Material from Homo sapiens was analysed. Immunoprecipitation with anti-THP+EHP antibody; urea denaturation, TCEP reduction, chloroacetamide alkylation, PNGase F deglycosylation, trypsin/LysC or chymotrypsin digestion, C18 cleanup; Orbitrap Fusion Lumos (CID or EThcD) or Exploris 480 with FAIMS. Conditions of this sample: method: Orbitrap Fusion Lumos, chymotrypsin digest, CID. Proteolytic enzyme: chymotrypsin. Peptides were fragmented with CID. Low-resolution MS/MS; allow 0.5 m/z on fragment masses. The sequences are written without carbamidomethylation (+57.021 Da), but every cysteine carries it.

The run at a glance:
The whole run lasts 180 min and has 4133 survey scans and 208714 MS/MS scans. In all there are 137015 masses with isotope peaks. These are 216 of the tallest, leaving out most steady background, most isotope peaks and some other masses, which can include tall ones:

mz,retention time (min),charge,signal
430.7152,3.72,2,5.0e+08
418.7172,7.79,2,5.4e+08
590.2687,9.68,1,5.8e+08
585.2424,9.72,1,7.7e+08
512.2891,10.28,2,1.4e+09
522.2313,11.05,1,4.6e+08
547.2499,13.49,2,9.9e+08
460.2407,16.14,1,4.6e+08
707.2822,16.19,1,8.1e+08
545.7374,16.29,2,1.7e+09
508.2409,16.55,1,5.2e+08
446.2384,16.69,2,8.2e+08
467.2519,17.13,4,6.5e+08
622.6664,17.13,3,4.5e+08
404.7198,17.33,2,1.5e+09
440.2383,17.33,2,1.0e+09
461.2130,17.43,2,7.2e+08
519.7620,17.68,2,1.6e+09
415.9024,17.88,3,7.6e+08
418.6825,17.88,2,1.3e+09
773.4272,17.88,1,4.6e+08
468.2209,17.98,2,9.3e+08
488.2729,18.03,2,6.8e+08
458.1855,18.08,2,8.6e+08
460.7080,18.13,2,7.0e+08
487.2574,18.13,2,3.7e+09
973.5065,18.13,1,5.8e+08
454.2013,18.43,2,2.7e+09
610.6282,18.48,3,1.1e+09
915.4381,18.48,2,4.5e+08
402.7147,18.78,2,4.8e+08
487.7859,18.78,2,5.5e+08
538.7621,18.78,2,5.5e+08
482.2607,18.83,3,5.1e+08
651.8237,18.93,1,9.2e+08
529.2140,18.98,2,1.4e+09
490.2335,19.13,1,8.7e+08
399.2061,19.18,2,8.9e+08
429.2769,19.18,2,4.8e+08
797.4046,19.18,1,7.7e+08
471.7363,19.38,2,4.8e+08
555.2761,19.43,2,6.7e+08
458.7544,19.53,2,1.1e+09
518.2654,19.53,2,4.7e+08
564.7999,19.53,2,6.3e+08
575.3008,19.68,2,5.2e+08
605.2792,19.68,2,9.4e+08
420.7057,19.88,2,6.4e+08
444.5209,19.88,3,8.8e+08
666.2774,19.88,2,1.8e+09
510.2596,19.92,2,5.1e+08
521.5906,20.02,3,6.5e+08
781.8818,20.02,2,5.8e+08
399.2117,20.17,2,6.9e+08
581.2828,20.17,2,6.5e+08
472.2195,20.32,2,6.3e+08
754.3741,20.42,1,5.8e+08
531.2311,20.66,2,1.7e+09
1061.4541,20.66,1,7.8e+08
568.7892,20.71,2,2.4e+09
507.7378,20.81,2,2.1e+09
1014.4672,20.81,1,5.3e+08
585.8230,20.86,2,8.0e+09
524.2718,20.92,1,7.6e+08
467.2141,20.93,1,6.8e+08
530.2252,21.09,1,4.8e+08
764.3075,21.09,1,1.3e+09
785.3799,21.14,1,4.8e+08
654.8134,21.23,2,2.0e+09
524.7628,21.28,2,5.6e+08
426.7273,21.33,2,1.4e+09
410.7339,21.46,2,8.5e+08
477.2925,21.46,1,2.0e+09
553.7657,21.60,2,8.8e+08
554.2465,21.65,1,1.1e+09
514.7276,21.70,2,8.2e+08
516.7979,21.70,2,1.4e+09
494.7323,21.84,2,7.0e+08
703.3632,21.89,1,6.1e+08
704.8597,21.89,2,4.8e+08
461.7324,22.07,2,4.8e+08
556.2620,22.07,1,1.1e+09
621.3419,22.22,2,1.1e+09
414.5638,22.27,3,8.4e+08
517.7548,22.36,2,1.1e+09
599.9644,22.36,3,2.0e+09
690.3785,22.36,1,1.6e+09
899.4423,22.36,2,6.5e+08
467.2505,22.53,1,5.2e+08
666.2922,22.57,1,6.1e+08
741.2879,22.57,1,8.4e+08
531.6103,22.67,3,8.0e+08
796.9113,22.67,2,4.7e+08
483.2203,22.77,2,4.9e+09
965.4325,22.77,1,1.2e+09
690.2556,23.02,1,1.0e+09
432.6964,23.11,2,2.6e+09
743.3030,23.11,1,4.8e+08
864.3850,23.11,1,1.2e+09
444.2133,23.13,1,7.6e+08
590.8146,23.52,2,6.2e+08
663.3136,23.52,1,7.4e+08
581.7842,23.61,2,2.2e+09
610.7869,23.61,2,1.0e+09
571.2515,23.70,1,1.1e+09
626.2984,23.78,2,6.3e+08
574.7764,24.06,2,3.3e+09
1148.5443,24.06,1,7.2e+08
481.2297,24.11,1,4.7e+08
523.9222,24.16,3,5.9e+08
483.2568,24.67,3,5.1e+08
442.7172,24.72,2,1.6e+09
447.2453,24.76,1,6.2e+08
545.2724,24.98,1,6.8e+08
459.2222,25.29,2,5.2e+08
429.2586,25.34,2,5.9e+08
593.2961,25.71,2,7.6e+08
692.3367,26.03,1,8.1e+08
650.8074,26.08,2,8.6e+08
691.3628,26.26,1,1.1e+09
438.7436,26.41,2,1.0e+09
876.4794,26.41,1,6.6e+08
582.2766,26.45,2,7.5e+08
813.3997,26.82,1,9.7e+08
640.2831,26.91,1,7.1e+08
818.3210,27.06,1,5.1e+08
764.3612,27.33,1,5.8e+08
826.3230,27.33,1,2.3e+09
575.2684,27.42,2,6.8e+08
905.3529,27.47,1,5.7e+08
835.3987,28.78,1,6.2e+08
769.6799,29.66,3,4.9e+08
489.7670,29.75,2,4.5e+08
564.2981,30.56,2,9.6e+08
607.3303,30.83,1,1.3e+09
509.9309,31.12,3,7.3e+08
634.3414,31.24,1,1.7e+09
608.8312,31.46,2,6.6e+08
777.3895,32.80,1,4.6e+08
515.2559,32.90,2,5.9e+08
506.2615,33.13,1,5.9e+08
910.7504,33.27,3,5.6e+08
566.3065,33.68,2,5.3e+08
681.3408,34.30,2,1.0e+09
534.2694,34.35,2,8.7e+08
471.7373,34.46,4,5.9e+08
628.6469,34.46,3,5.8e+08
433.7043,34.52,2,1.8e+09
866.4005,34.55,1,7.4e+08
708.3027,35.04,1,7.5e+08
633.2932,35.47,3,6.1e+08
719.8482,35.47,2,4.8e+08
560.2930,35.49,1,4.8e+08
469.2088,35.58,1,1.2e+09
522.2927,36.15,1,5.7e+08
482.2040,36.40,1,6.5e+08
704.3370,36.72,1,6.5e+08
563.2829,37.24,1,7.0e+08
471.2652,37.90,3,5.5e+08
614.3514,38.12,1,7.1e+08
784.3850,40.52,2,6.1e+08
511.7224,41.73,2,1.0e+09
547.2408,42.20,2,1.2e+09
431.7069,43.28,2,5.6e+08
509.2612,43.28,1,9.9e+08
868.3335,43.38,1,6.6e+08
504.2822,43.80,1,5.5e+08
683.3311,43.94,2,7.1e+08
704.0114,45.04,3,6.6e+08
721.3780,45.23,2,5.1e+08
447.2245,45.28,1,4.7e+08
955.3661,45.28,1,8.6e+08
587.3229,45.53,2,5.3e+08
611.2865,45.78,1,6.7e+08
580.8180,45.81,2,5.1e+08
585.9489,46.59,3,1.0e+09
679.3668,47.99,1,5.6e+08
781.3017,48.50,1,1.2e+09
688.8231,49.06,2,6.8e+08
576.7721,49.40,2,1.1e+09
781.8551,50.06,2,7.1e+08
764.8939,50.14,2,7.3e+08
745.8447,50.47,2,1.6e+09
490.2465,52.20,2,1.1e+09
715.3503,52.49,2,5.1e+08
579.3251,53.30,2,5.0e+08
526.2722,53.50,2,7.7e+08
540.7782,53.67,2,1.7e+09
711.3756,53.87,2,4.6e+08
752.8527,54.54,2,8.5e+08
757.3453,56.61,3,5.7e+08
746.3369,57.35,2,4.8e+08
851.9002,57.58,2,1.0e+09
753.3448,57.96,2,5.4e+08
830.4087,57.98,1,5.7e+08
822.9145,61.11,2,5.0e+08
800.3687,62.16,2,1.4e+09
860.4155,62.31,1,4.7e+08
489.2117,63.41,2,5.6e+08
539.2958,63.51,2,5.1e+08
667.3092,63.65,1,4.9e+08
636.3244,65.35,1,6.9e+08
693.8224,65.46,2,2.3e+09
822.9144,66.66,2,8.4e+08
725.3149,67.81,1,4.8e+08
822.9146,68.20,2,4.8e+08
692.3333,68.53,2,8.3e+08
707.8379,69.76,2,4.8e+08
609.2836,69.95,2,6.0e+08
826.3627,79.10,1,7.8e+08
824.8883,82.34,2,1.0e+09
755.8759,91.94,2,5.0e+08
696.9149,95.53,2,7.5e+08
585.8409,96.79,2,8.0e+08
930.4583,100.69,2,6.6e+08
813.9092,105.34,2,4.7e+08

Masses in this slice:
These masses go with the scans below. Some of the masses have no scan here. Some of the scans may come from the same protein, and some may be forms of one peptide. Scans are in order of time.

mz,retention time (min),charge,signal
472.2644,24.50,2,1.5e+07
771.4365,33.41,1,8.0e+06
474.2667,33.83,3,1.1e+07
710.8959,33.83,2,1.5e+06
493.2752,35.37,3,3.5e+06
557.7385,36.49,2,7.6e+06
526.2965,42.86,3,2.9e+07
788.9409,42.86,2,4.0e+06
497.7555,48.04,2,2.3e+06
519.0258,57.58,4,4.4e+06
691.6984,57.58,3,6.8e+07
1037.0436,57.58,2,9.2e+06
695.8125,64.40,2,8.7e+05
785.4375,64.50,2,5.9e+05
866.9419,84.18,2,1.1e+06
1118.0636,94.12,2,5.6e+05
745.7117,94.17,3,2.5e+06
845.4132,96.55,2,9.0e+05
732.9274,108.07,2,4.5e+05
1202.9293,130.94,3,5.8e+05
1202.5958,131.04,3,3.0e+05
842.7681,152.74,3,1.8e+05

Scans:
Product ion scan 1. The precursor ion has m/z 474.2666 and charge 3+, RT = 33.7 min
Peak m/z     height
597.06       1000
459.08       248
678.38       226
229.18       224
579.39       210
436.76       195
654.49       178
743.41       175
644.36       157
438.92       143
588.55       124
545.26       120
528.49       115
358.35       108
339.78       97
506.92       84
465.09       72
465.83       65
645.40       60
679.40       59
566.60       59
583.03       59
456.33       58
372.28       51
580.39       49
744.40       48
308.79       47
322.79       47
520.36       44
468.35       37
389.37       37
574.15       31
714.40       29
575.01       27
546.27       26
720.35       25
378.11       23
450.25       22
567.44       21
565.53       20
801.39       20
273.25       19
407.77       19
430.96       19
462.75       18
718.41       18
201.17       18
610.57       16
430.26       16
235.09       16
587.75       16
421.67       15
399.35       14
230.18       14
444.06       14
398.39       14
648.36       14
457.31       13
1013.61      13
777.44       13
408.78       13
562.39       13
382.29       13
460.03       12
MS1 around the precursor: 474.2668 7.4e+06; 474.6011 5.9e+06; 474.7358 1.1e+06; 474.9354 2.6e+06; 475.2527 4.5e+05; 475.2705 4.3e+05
Assignment: CLRDVVVGRHPL - very strong
Peak annotations: [(229.18, "y2"), (322.79, "b5(2+)"), (339.78, "y6(2+)"), (372.28, "b6(2+)"), (389.37, "y7(2+)"), (438.92, "y8(2+)"), (450.25, "b8(2+)"), (468.35, "precursor-H2O(3+)"), (528.49, "b9(2+)"), (545.26, "b4"), (546.27, "b4 13C"), (579.39, "y5"), (580.39, "y5 13C"), (597.06, "b10(2+)"), (644.36, "b5"), (678.38, "y6"), (679.40, "y6 13C"), (743.41, "b6"), (744.40, "b6 13C"), (777.44, "y7")]

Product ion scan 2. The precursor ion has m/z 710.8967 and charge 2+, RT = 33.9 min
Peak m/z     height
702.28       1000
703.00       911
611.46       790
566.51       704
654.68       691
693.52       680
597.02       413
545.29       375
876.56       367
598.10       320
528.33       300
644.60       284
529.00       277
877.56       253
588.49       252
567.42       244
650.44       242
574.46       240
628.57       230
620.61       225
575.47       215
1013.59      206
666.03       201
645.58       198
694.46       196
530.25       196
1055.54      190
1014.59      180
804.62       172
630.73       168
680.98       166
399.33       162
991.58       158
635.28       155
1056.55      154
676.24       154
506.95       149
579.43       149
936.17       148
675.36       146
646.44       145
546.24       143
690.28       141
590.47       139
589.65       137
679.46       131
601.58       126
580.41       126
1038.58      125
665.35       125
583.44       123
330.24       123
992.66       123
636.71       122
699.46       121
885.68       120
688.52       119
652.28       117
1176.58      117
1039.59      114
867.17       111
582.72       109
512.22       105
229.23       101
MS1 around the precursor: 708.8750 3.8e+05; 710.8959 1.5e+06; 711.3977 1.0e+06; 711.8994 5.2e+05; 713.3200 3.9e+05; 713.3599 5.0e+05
The same neutral mass as scan 1, in a different charge state and at about the same time. Shared peaks include scan 1's b4, b10(2+), y2 and y5.
Assignment: CLRDVVVGRHPL - very strong
Peak annotations: [(229.23, "y2"), (528.33, "b4-NH3 or b9(2+)"), (545.29, "b4"), (546.24, "b4 13C"), (574.46, "y10(2+)"), (579.43, "y5"), (597.02, "b10(2+)"), (702.28, "precursor-H2O(2+)"), (876.56, "y8"), (877.56, "y8 13C"), (991.58, "y9"), (992.66, "y9 13C"), (1038.58, "b9-NH3"), (1055.54, "b9"), (1056.55, "b9 13C")]

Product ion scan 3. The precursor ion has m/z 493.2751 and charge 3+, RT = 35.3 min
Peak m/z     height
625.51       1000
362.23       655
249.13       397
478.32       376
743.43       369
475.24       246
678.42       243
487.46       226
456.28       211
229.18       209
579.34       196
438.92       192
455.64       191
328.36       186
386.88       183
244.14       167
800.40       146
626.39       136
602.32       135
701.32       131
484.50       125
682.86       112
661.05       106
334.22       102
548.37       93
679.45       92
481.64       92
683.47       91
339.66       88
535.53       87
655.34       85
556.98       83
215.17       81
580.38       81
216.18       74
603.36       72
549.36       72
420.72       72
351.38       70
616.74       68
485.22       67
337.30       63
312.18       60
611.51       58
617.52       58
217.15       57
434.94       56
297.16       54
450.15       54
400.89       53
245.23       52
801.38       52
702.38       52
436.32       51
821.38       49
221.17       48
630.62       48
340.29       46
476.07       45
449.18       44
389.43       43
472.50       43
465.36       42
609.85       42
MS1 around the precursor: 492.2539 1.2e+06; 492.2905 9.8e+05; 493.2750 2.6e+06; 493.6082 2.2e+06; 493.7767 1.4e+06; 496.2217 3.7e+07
Compared with scan 2, this peptide measures about 57.02 Da heavier. The peaks in common include that scan's y2 and y5. Moved by the same mass, divided by the ion's charge: that scan's b4 to 602.32 (b5 here), b10(2+) to 625.51 (b11(2+) here).
Assignment: GCLRDVVVGRHPL - very strong
Peak annotations: [(229.18, "y2"), (244.14, "b4(2+)"), (339.66, "y6(2+)"), (351.38, "b6(2+)"), (389.43, "y7(2+)"), (400.89, "b7(2+)"), (438.92, "y8(2+)"), (556.98, "b10(2+)"), (579.34, "y5"), (580.38, "y5 13C"), (602.32, "b5"), (625.51, "b11(2+)"), (678.42, "y6"), (679.45, "y6 13C"), (701.32, "b6"), (702.38, "b6 13C"), (800.40, "b7"), (801.38, "b7 13C")]

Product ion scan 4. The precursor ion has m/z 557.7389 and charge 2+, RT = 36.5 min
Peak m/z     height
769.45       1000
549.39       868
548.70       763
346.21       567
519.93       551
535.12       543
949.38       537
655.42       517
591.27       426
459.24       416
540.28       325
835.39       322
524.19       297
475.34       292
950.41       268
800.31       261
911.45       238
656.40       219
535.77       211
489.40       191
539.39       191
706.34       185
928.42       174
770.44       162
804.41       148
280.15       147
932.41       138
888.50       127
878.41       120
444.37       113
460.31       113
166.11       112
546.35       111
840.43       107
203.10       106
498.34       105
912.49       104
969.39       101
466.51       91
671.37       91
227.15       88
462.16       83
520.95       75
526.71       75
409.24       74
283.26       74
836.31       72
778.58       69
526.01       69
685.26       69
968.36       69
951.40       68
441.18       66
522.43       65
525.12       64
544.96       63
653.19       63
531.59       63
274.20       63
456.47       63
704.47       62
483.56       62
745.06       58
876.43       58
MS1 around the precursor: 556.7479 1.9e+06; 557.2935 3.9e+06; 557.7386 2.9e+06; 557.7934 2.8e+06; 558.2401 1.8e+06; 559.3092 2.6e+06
Assignment: GEKFEDENF - very strong
Peak annotations: [(166.11, "y1"), (280.15, "y2"), (409.24, "y3"), (462.16, "b4"), (475.34, "b8(2+)"), (524.19, "y4"), (525.12, "y4 13C"), (548.70, "precursor-H2O(2+)"), (591.27, "b5"), (653.19, "y5"), (706.34, "b6"), (800.31, "y6"), (835.39, "b7"), (836.31, "b7 13C"), (928.42, "y7"), (932.41, "b8-NH3"), (949.38, "b8"), (950.41, "b8 13C")]

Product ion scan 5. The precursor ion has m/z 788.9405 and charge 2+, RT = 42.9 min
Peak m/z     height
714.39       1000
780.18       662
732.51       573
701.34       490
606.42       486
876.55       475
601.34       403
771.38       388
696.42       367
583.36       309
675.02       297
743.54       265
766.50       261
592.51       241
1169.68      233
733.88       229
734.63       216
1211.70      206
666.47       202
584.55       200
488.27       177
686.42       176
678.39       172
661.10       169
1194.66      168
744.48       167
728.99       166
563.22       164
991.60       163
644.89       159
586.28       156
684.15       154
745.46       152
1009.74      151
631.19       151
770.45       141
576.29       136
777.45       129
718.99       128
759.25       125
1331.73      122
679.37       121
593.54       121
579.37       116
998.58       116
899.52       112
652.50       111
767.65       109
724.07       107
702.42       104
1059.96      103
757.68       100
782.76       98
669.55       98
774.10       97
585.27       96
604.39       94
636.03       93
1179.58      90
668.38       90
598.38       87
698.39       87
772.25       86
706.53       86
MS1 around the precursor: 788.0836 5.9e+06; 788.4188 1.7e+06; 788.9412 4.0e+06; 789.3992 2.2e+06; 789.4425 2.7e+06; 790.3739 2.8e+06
Compared with scan 3, this peptide measures about 99.06 Da heavier. Shared peaks include that scan's y5 and y6. Shifted by that mass, divided by the ion's charge: that scan's b5 to 701.34 (b6 here), b7 to 899.52 (b8 here), b10(2+) to 606.42 (b11(2+) here).
Assignment: VGCLRDVVVGRHPL - very strong
Peak annotations: [(579.37, "y5"), (586.28, "b5"), (606.42, "b11(2+)"), (678.39, "y6"), (701.34, "b6"), (702.42, "b6 13C"), (777.45, "y7"), (780.18, "precursor-H2O(2+)"), (876.55, "y8"), (899.52, "b8"), (991.60, "y9"), (998.58, "b9"), (1194.66, "b11-NH3"), (1211.70, "b11"), (1331.73, "b12-NH3")]

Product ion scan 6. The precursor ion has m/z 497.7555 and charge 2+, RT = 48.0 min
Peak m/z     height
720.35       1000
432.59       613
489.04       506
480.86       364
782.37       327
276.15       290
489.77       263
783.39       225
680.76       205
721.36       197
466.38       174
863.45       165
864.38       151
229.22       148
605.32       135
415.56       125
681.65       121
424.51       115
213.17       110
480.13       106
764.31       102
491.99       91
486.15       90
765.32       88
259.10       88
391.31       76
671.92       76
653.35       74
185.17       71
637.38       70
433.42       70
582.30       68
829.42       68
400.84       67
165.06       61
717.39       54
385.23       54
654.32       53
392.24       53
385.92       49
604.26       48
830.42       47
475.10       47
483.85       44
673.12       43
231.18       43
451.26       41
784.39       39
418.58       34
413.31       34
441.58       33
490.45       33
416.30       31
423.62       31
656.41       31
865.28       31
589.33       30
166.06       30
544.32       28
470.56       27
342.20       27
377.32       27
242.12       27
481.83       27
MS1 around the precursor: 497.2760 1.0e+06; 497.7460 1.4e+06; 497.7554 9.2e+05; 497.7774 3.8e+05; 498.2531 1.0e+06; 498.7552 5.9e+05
Assignment: IVEAMERF - very strong
Peak annotations: [(185.17, "a2"), (213.17, "b2"), (342.20, "b3"), (413.31, "b4"), (451.26, "y3"), (489.04, "precursor-H2O(2+)"), (544.32, "b5"), (582.30, "y4"), (653.35, "y5"), (764.31, "y6-H2O"), (782.37, "y6"), (829.42, "b7"), (863.45, "y7-H2O")]

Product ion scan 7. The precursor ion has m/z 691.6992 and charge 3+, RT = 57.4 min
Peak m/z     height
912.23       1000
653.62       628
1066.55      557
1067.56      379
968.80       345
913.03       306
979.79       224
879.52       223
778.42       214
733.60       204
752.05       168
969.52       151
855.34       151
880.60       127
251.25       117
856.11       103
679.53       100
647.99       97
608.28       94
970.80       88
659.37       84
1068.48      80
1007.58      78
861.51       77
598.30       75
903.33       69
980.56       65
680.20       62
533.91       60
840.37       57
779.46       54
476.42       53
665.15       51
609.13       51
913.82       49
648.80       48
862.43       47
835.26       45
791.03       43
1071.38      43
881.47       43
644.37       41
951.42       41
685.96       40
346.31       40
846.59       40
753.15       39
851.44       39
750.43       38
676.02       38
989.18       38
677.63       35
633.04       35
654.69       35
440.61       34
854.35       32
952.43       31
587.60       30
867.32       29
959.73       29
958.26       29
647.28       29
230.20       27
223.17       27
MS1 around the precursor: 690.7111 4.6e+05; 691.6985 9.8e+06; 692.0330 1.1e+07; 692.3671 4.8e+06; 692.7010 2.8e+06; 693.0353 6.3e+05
Assignment: HLLEDAVTKPELRPCPTP - very strong
Peak annotations: [(223.17, "a2"), (251.25, "b2"), (346.31, "b3-H2O"), (653.62, "b17(3+)"), (733.60, "y13(2+)"), (750.43, "a7"), (752.05, "b13(2+)"), (778.42, "b7"), (779.46, "b7 13C"), (791.03, "y14(2+)"), (840.37, "y7"), (855.34, "y15(2+)"), (861.51, "b8-H2O"), (862.43, "b8-H2O 13C"), (879.52, "b8"), (912.23, "y16(2+)"), (968.80, "y17(2+)"), (969.52, "y8"), (970.80, "b17-H2O(2+)"), (979.79, "b17(2+)"), (1007.58, "b9"), (1066.55, "y9"), (1067.56, "y9 13C")]

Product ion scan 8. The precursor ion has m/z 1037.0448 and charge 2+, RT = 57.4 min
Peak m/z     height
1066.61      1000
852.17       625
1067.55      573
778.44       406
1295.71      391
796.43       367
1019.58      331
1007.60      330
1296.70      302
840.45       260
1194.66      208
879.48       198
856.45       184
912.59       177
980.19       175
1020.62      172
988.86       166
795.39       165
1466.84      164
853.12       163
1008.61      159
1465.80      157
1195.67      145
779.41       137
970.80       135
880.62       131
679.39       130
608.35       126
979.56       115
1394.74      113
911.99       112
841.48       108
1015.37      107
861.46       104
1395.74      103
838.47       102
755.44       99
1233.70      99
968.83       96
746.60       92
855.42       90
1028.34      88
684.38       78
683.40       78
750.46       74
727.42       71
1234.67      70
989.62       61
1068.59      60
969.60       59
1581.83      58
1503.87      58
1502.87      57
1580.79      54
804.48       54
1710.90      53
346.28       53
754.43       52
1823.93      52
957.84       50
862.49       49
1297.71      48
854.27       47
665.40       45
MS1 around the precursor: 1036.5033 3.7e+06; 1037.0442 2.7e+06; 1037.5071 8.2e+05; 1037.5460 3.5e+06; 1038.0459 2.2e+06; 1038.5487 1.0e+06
Same neutral mass as scan 7, in a different charge state and at about the same time. Recurring here: that scan's b7, b8, b9, y7, y9, y15(2+), y16(2+) and y17(2+).
Assignment: HLLEDAVTKPELRPCPTP - very strong
Peak annotations: [(346.28, "b3-H2O"), (608.35, "b5"), (679.39, "b6"), (727.42, "y6"), (750.46, "a7"), (778.44, "b7"), (779.41, "b7 13C"), (840.45, "y7"), (841.48, "y7 13C"), (855.42, "y15(2+)"), (861.46, "b8-H2O"), (879.48, "b8"), (880.62, "b8 13C"), (911.99, "y16(2+)"), (968.83, "y17(2+)"), (979.56, "a9 or b17(2+)"), (1007.60, "b9"), (1008.61, "b9 13C"), (1028.34, "precursor-H2O(2+)"), (1066.61, "y9"), (1067.55, "y9 13C"), (1194.66, "y10"), (1195.67, "y10 13C"), (1233.70, "b11"), (1234.67, "b11 13C"), (1295.71, "y11"), (1296.70, "y11 13C"), (1394.74, "y12"), (1395.74, "y12 13C"), (1465.80, "y13"), (1466.84, "y13 13C"), (1502.87, "b13"), (1503.87, "b13 13C"), (1580.79, "y14"), (1581.83, "b14-H2O")]

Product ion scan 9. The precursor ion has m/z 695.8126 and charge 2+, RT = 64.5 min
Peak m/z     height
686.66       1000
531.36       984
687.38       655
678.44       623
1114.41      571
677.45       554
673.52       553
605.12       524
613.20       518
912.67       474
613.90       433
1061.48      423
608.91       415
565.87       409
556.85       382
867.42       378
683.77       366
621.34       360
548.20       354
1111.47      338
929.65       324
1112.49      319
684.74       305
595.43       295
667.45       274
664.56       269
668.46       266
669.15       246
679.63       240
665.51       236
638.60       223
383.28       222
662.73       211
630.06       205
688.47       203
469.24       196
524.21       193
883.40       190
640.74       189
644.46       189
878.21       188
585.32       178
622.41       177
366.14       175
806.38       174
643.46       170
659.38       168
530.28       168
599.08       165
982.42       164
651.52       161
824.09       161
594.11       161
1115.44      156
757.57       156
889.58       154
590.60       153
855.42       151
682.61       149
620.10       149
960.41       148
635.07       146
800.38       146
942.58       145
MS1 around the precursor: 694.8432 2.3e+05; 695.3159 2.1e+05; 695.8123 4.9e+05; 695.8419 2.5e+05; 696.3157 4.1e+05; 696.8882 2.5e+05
Relative to scan 4, the neutral mass is about 276.15 Da heavier. Shared peaks include that scan's y4 and y6. Moved by the same mass: scan 4's b5 to 867.42 (b7 here), b6 to 982.42 (b8 here), b7 to 1111.47 (b9 here).
Assignment: IYGEKFEDENF - strong
Peak annotations: [(524.21, "y4"), (686.66, "precursor-H2O(2+)"), (800.38, "y6"), (867.42, "b7"), (982.42, "b8"), (1111.47, "b9"), (1114.41, "y9"), (1115.44, "y9 13C")]

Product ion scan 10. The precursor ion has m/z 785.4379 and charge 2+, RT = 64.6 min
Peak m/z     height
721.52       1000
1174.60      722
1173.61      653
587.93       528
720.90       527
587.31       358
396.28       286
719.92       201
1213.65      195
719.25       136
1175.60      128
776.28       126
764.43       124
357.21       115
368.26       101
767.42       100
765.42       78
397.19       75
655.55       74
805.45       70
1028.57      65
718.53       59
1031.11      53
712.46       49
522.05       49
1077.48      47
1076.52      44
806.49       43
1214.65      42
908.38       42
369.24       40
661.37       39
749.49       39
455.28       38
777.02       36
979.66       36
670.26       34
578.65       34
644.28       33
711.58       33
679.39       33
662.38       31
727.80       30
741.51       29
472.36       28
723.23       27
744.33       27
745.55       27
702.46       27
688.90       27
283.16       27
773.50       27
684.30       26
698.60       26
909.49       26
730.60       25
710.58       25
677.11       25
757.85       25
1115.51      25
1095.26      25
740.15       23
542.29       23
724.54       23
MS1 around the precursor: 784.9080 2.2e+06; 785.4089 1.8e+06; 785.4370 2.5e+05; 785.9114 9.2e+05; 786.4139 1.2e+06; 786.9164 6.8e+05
Assignment: VIIQAKDM(+15.99)IGQPGAL - moderate
Peak annotations: [(357.21, "y4"), (542.29, "y6"), (719.92, "b14(2+)"), (776.28, "precursor-H2O(2+)"), (1213.65, "b11"), (1214.65, "b11 13C")]

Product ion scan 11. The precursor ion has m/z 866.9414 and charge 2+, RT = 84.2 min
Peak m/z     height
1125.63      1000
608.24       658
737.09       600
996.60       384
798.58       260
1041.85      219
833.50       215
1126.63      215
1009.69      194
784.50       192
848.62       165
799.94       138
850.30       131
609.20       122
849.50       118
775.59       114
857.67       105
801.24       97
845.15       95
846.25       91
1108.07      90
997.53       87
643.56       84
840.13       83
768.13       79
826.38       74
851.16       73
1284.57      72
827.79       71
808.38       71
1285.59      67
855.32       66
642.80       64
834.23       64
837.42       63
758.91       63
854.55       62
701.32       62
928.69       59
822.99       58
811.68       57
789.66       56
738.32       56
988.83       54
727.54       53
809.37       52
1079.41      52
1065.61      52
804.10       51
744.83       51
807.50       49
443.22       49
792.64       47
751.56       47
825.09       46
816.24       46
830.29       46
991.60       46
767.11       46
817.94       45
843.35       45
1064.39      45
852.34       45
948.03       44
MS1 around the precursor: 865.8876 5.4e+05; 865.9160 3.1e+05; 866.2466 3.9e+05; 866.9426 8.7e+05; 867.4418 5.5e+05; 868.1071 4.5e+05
Assignment: VIDIATGRAVEPESEF - strong
Peak annotations: [(608.24, "y5"), (609.20, "y5 13C"), (737.09, "y6"), (784.50, "b15(2+)"), (798.58, "a8"), (826.38, "b8"), (996.60, "b10"), (997.53, "b10 13C"), (1125.63, "b11"), (1126.63, "b11 13C")]

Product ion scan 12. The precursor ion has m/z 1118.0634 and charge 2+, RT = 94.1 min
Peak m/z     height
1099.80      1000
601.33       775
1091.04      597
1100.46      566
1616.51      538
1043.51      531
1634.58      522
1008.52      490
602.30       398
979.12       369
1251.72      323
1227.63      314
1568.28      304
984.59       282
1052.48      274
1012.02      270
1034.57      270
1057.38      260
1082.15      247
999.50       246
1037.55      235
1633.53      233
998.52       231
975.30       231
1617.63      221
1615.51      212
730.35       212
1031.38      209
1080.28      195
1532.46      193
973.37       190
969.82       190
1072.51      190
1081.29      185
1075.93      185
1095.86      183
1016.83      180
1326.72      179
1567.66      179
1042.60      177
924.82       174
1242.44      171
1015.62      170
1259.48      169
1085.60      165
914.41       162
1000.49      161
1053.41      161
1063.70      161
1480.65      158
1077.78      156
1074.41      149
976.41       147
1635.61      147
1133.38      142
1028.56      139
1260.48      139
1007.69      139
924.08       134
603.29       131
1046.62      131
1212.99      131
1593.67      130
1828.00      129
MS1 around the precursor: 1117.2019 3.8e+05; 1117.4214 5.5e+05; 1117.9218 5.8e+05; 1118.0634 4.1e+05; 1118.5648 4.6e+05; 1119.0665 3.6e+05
Assignment: VIKVSDINDNEPKFLDEPY - strong
Peak annotations: [(979.12, "b17(2+)"), (984.59, "b9"), (1008.52, "y8"), (1012.02, "y17(2+)"), (1227.63, "b11"), (1251.72, "y10"), (1480.65, "y12"), (1593.67, "y13"), (1828.00, "b16")]

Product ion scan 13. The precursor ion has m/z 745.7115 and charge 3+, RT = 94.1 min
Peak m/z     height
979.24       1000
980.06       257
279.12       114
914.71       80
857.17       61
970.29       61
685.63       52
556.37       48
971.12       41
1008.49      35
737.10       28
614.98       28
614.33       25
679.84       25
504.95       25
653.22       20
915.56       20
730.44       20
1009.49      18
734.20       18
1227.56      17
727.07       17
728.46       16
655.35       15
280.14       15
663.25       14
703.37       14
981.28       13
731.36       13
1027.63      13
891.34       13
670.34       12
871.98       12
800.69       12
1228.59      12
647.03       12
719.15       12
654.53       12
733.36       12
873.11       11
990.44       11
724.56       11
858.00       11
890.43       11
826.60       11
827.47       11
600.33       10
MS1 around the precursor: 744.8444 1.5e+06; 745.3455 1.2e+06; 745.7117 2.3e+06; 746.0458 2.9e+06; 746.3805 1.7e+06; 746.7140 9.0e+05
Assignment: VIKVSDINDNEPKFLDEPY - strong
Peak annotations: [(279.12, "y2"), (504.95, "y8(2+)"), (653.22, "b17(3+)"), (685.63, "b18(3+)"), (857.17, "b15(2+)"), (914.71, "b16(2+)"), (979.24, "b17(2+)"), (1008.49, "y8"), (1009.49, "y8 13C")]

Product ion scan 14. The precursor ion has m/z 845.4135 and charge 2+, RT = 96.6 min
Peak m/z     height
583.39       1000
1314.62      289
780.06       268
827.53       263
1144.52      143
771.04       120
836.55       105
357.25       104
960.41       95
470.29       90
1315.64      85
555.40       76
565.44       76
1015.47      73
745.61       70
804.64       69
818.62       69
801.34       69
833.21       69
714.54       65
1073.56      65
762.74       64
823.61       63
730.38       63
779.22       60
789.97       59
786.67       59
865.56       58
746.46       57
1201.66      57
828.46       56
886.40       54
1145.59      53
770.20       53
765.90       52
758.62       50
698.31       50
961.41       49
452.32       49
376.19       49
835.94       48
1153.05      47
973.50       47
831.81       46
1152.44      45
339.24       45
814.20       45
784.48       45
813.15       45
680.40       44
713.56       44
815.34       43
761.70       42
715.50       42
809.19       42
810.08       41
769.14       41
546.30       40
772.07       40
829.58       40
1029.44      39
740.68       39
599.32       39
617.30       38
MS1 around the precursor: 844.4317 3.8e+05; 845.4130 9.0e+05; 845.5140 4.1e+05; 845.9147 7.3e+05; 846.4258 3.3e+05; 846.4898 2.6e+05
Assignment: DVDSTVIREEGIDEL - very strong
Peak annotations: [(376.19, "y3"), (546.30, "y5"), (599.32, "b6-H2O"), (617.30, "b6"), (730.38, "b7"), (771.04, "b14-H2O(2+)"), (780.06, "b14(2+)"), (836.55, "precursor-H2O(2+)"), (886.40, "b8"), (960.41, "y8"), (961.41, "y8 13C"), (1015.47, "b9"), (1073.56, "y9"), (1144.52, "b10"), (1145.59, "b10 13C"), (1201.66, "b11"), (1314.62, "b12"), (1315.64, "b12 13C")]

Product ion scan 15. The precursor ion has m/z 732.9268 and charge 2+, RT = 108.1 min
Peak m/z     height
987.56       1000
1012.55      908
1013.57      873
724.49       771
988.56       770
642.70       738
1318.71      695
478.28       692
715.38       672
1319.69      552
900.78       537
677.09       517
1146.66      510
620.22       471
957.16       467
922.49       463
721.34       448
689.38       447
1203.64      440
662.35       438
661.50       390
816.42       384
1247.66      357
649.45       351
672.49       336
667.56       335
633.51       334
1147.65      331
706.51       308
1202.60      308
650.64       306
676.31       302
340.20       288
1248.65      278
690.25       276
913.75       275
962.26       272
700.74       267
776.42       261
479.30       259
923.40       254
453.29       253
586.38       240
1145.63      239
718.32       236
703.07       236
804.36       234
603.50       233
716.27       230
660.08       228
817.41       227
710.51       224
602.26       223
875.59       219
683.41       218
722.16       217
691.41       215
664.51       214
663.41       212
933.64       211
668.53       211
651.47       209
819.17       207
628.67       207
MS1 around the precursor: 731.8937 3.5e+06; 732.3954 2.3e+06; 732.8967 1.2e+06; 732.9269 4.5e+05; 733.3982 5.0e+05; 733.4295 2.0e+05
Assignment: LPELPVGPALPKAY - very strong
Peak annotations: [(340.20, "b3"), (453.29, "b4"), (478.28, "y4"), (479.30, "y4 13C"), (649.45, "b6"), (662.35, "y6"), (663.41, "y6 13C"), (676.31, "y13(2+)"), (706.51, "b7"), (816.42, "y8"), (817.41, "y8 13C"), (987.56, "b10"), (988.56, "b10 13C"), (1012.55, "y10")]

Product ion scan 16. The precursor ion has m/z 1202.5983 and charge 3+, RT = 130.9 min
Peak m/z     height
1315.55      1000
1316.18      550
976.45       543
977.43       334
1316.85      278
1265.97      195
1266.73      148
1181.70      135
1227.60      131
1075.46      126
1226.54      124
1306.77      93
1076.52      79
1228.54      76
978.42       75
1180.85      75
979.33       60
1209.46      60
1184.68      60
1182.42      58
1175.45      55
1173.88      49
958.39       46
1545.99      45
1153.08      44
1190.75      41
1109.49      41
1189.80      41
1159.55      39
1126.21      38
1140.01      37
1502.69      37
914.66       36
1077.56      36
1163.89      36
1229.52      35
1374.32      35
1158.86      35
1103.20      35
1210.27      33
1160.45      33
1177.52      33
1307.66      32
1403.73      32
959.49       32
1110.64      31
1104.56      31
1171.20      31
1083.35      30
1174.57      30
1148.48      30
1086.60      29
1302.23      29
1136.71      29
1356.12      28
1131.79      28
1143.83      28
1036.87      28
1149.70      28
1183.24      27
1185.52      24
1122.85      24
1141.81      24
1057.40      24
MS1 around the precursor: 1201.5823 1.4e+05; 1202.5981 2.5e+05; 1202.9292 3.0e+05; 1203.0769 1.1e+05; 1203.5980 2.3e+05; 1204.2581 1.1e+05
Assignment: VIKVSDINDNEPKFLDEPYEAIVPEM(+15.99)SPEGTL as its M+1 isotope - very weak / VIKVSDINDN(+0.98)EPKFLDEPYEAIVPEM(+15.99)SPEGTL - very weak / VIKVSDIN(+0.98)DNEPKFLDEPYEAIVPEM(+15.99)SPEGTL - very weak
The extra dalton could be deamidation or an isotope peak.
Peak annotations for the first candidate: [(976.45, "y9"), (977.43, "y9 13C"), (1075.46, "y10"), (1076.52, "y10 13C"), (1227.60, "b11"), (1228.54, "b11 13C"), (1265.97, "b22(2+)"), (1315.55, "b23(2+)")]

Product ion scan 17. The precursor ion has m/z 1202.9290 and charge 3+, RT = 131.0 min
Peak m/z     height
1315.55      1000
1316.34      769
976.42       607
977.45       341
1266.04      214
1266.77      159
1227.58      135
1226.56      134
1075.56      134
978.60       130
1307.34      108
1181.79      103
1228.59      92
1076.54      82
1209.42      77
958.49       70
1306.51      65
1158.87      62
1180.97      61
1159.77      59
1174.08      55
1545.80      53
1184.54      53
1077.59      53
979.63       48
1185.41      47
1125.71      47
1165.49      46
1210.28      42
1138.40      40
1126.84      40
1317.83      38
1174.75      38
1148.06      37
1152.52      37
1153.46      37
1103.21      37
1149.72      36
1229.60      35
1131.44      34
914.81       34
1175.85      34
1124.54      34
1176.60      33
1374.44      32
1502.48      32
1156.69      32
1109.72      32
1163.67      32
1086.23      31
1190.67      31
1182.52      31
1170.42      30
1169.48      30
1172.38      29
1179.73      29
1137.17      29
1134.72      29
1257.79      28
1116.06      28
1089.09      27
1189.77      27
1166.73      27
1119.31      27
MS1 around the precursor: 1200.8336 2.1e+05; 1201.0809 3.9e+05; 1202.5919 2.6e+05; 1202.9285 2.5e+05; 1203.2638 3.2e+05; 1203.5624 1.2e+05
Assignment: VIKVSDINDN(+0.98)EPKFLDEPYEAIVPEM(+15.99)SPEGTL as its M+1 isotope - very weak / VIKVSDIN(+0.98)DNEPKFLDEPYEAIVPEM(+15.99)SPEGTL as its M+1 isotope - very weak / VIKVSDINDNEPKFLDEPYEAIVPEM(+15.99)SPEGTL as its M+2 isotope - very weak
The extra dalton could be deamidation or an isotope peak.
Peak annotations for the first candidate: [(976.42, "y9"), (977.45, "y9 13C"), (1075.56, "y10"), (1076.54, "y10 13C"), (1266.04, "b22(2+)"), (1315.55, "b23(2+)")]

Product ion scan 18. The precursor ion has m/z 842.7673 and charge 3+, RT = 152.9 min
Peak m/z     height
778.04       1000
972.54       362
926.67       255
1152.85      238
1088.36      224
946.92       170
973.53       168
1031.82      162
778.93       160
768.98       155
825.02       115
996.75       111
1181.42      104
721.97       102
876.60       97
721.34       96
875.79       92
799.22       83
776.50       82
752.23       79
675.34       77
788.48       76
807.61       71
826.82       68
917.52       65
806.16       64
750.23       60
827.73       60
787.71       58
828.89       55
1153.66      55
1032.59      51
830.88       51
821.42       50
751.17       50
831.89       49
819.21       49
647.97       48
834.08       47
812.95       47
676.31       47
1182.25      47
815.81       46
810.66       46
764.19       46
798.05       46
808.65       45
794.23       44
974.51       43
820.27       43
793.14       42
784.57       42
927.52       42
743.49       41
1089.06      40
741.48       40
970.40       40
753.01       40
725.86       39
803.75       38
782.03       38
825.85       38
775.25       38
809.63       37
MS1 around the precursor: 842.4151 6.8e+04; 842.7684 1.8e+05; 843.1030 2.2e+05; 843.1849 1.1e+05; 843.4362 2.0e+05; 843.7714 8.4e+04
Assignment: AHGERAELATEEFLPVTPILEGF - very strong
Peak annotations: [(675.34, "y6"), (721.34, "b13(2+)"), (768.98, "b14-H2O(2+) or b21(3+)"), (776.50, "y7"), (778.04, "b14(2+)"), (875.79, "b16(2+) or y8"), (926.67, "b17(2+)"), (972.54, "y9"), (973.53, "y9 13C"), (1031.82, "b19(2+)"), (1088.36, "b20(2+)"), (1152.85, "b21(2+)"), (1181.42, "b22(2+)")]

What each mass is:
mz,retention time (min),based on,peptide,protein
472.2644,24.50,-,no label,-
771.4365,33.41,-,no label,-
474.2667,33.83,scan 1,CLRDVVVGRHPL,AGRN
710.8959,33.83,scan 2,CLRDVVVGRHPL,AGRN
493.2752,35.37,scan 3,GCLRDVVVGRHPL,AGRN
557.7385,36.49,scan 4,GEKFEDENF,PPIA (or a close relative)
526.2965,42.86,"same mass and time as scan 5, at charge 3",VGCLRDVVVGRHPL,AGRN
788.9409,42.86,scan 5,VGCLRDVVVGRHPL,AGRN
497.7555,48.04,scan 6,IVEAMERF,PPIA
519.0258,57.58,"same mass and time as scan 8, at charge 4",HLLEDAVTKPELRPCPTP,AGRN
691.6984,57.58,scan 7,HLLEDAVTKPELRPCPTP,AGRN
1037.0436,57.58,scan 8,HLLEDAVTKPELRPCPTP,AGRN
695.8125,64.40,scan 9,IYGEKFEDENF,PPIA (or a close relative)
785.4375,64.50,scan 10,VIIQAKDM(+15.99)IGQPGAL (uncertain),"CDH19, if the peptide is right"
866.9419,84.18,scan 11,VIDIATGRAVEPESEF,CDH19
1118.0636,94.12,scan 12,VIKVSDINDNEPKFLDEPY,CDH19
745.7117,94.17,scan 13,VIKVSDINDNEPKFLDEPY,CDH19
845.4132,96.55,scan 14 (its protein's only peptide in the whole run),DVDSTVIREEGIDEL,PSPH (rests on one peptide)
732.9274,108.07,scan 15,LPELPVGPALPKAY,AGRN
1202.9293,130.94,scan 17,VIKVSDINDN(+0.98)EPKFLDEPYEAIVPEM(+15.99)SPEGTL as its M+1 isotope (uncertain),CDH19
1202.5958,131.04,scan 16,VIKVSDINDNEPKFLDEPYEAIVPEM(+15.99)SPEGTL as its M+1 isotope (uncertain),CDH19
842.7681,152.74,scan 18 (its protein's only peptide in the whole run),AHGERAELATEEFLPVTPILEGF,PSMD2 (rests on one peptide)

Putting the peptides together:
- Scans 1, 2, 3, 5, 7, 8 and 15: 5 peptides of Agrin (AGRN, O00468). These scans cover residues 2019-2032 and 2037-2068 of its 2068 residues.
- Scans 4, 6 and 9: 3 peptides of Peptidyl-prolyl cis-trans isomerase A (PPIA, P62937). These scans cover residues 78-88 and 138-145 of its 165 residues. 2 of the peptides could also come from a close relative.
- Scans 11, 12, 13, 16 and 17: 3 peptides of Cadherin-19 (CDH19, Q9H159). These scans cover residues 119-166 of its 772 residues. Scan 10 may belong here too.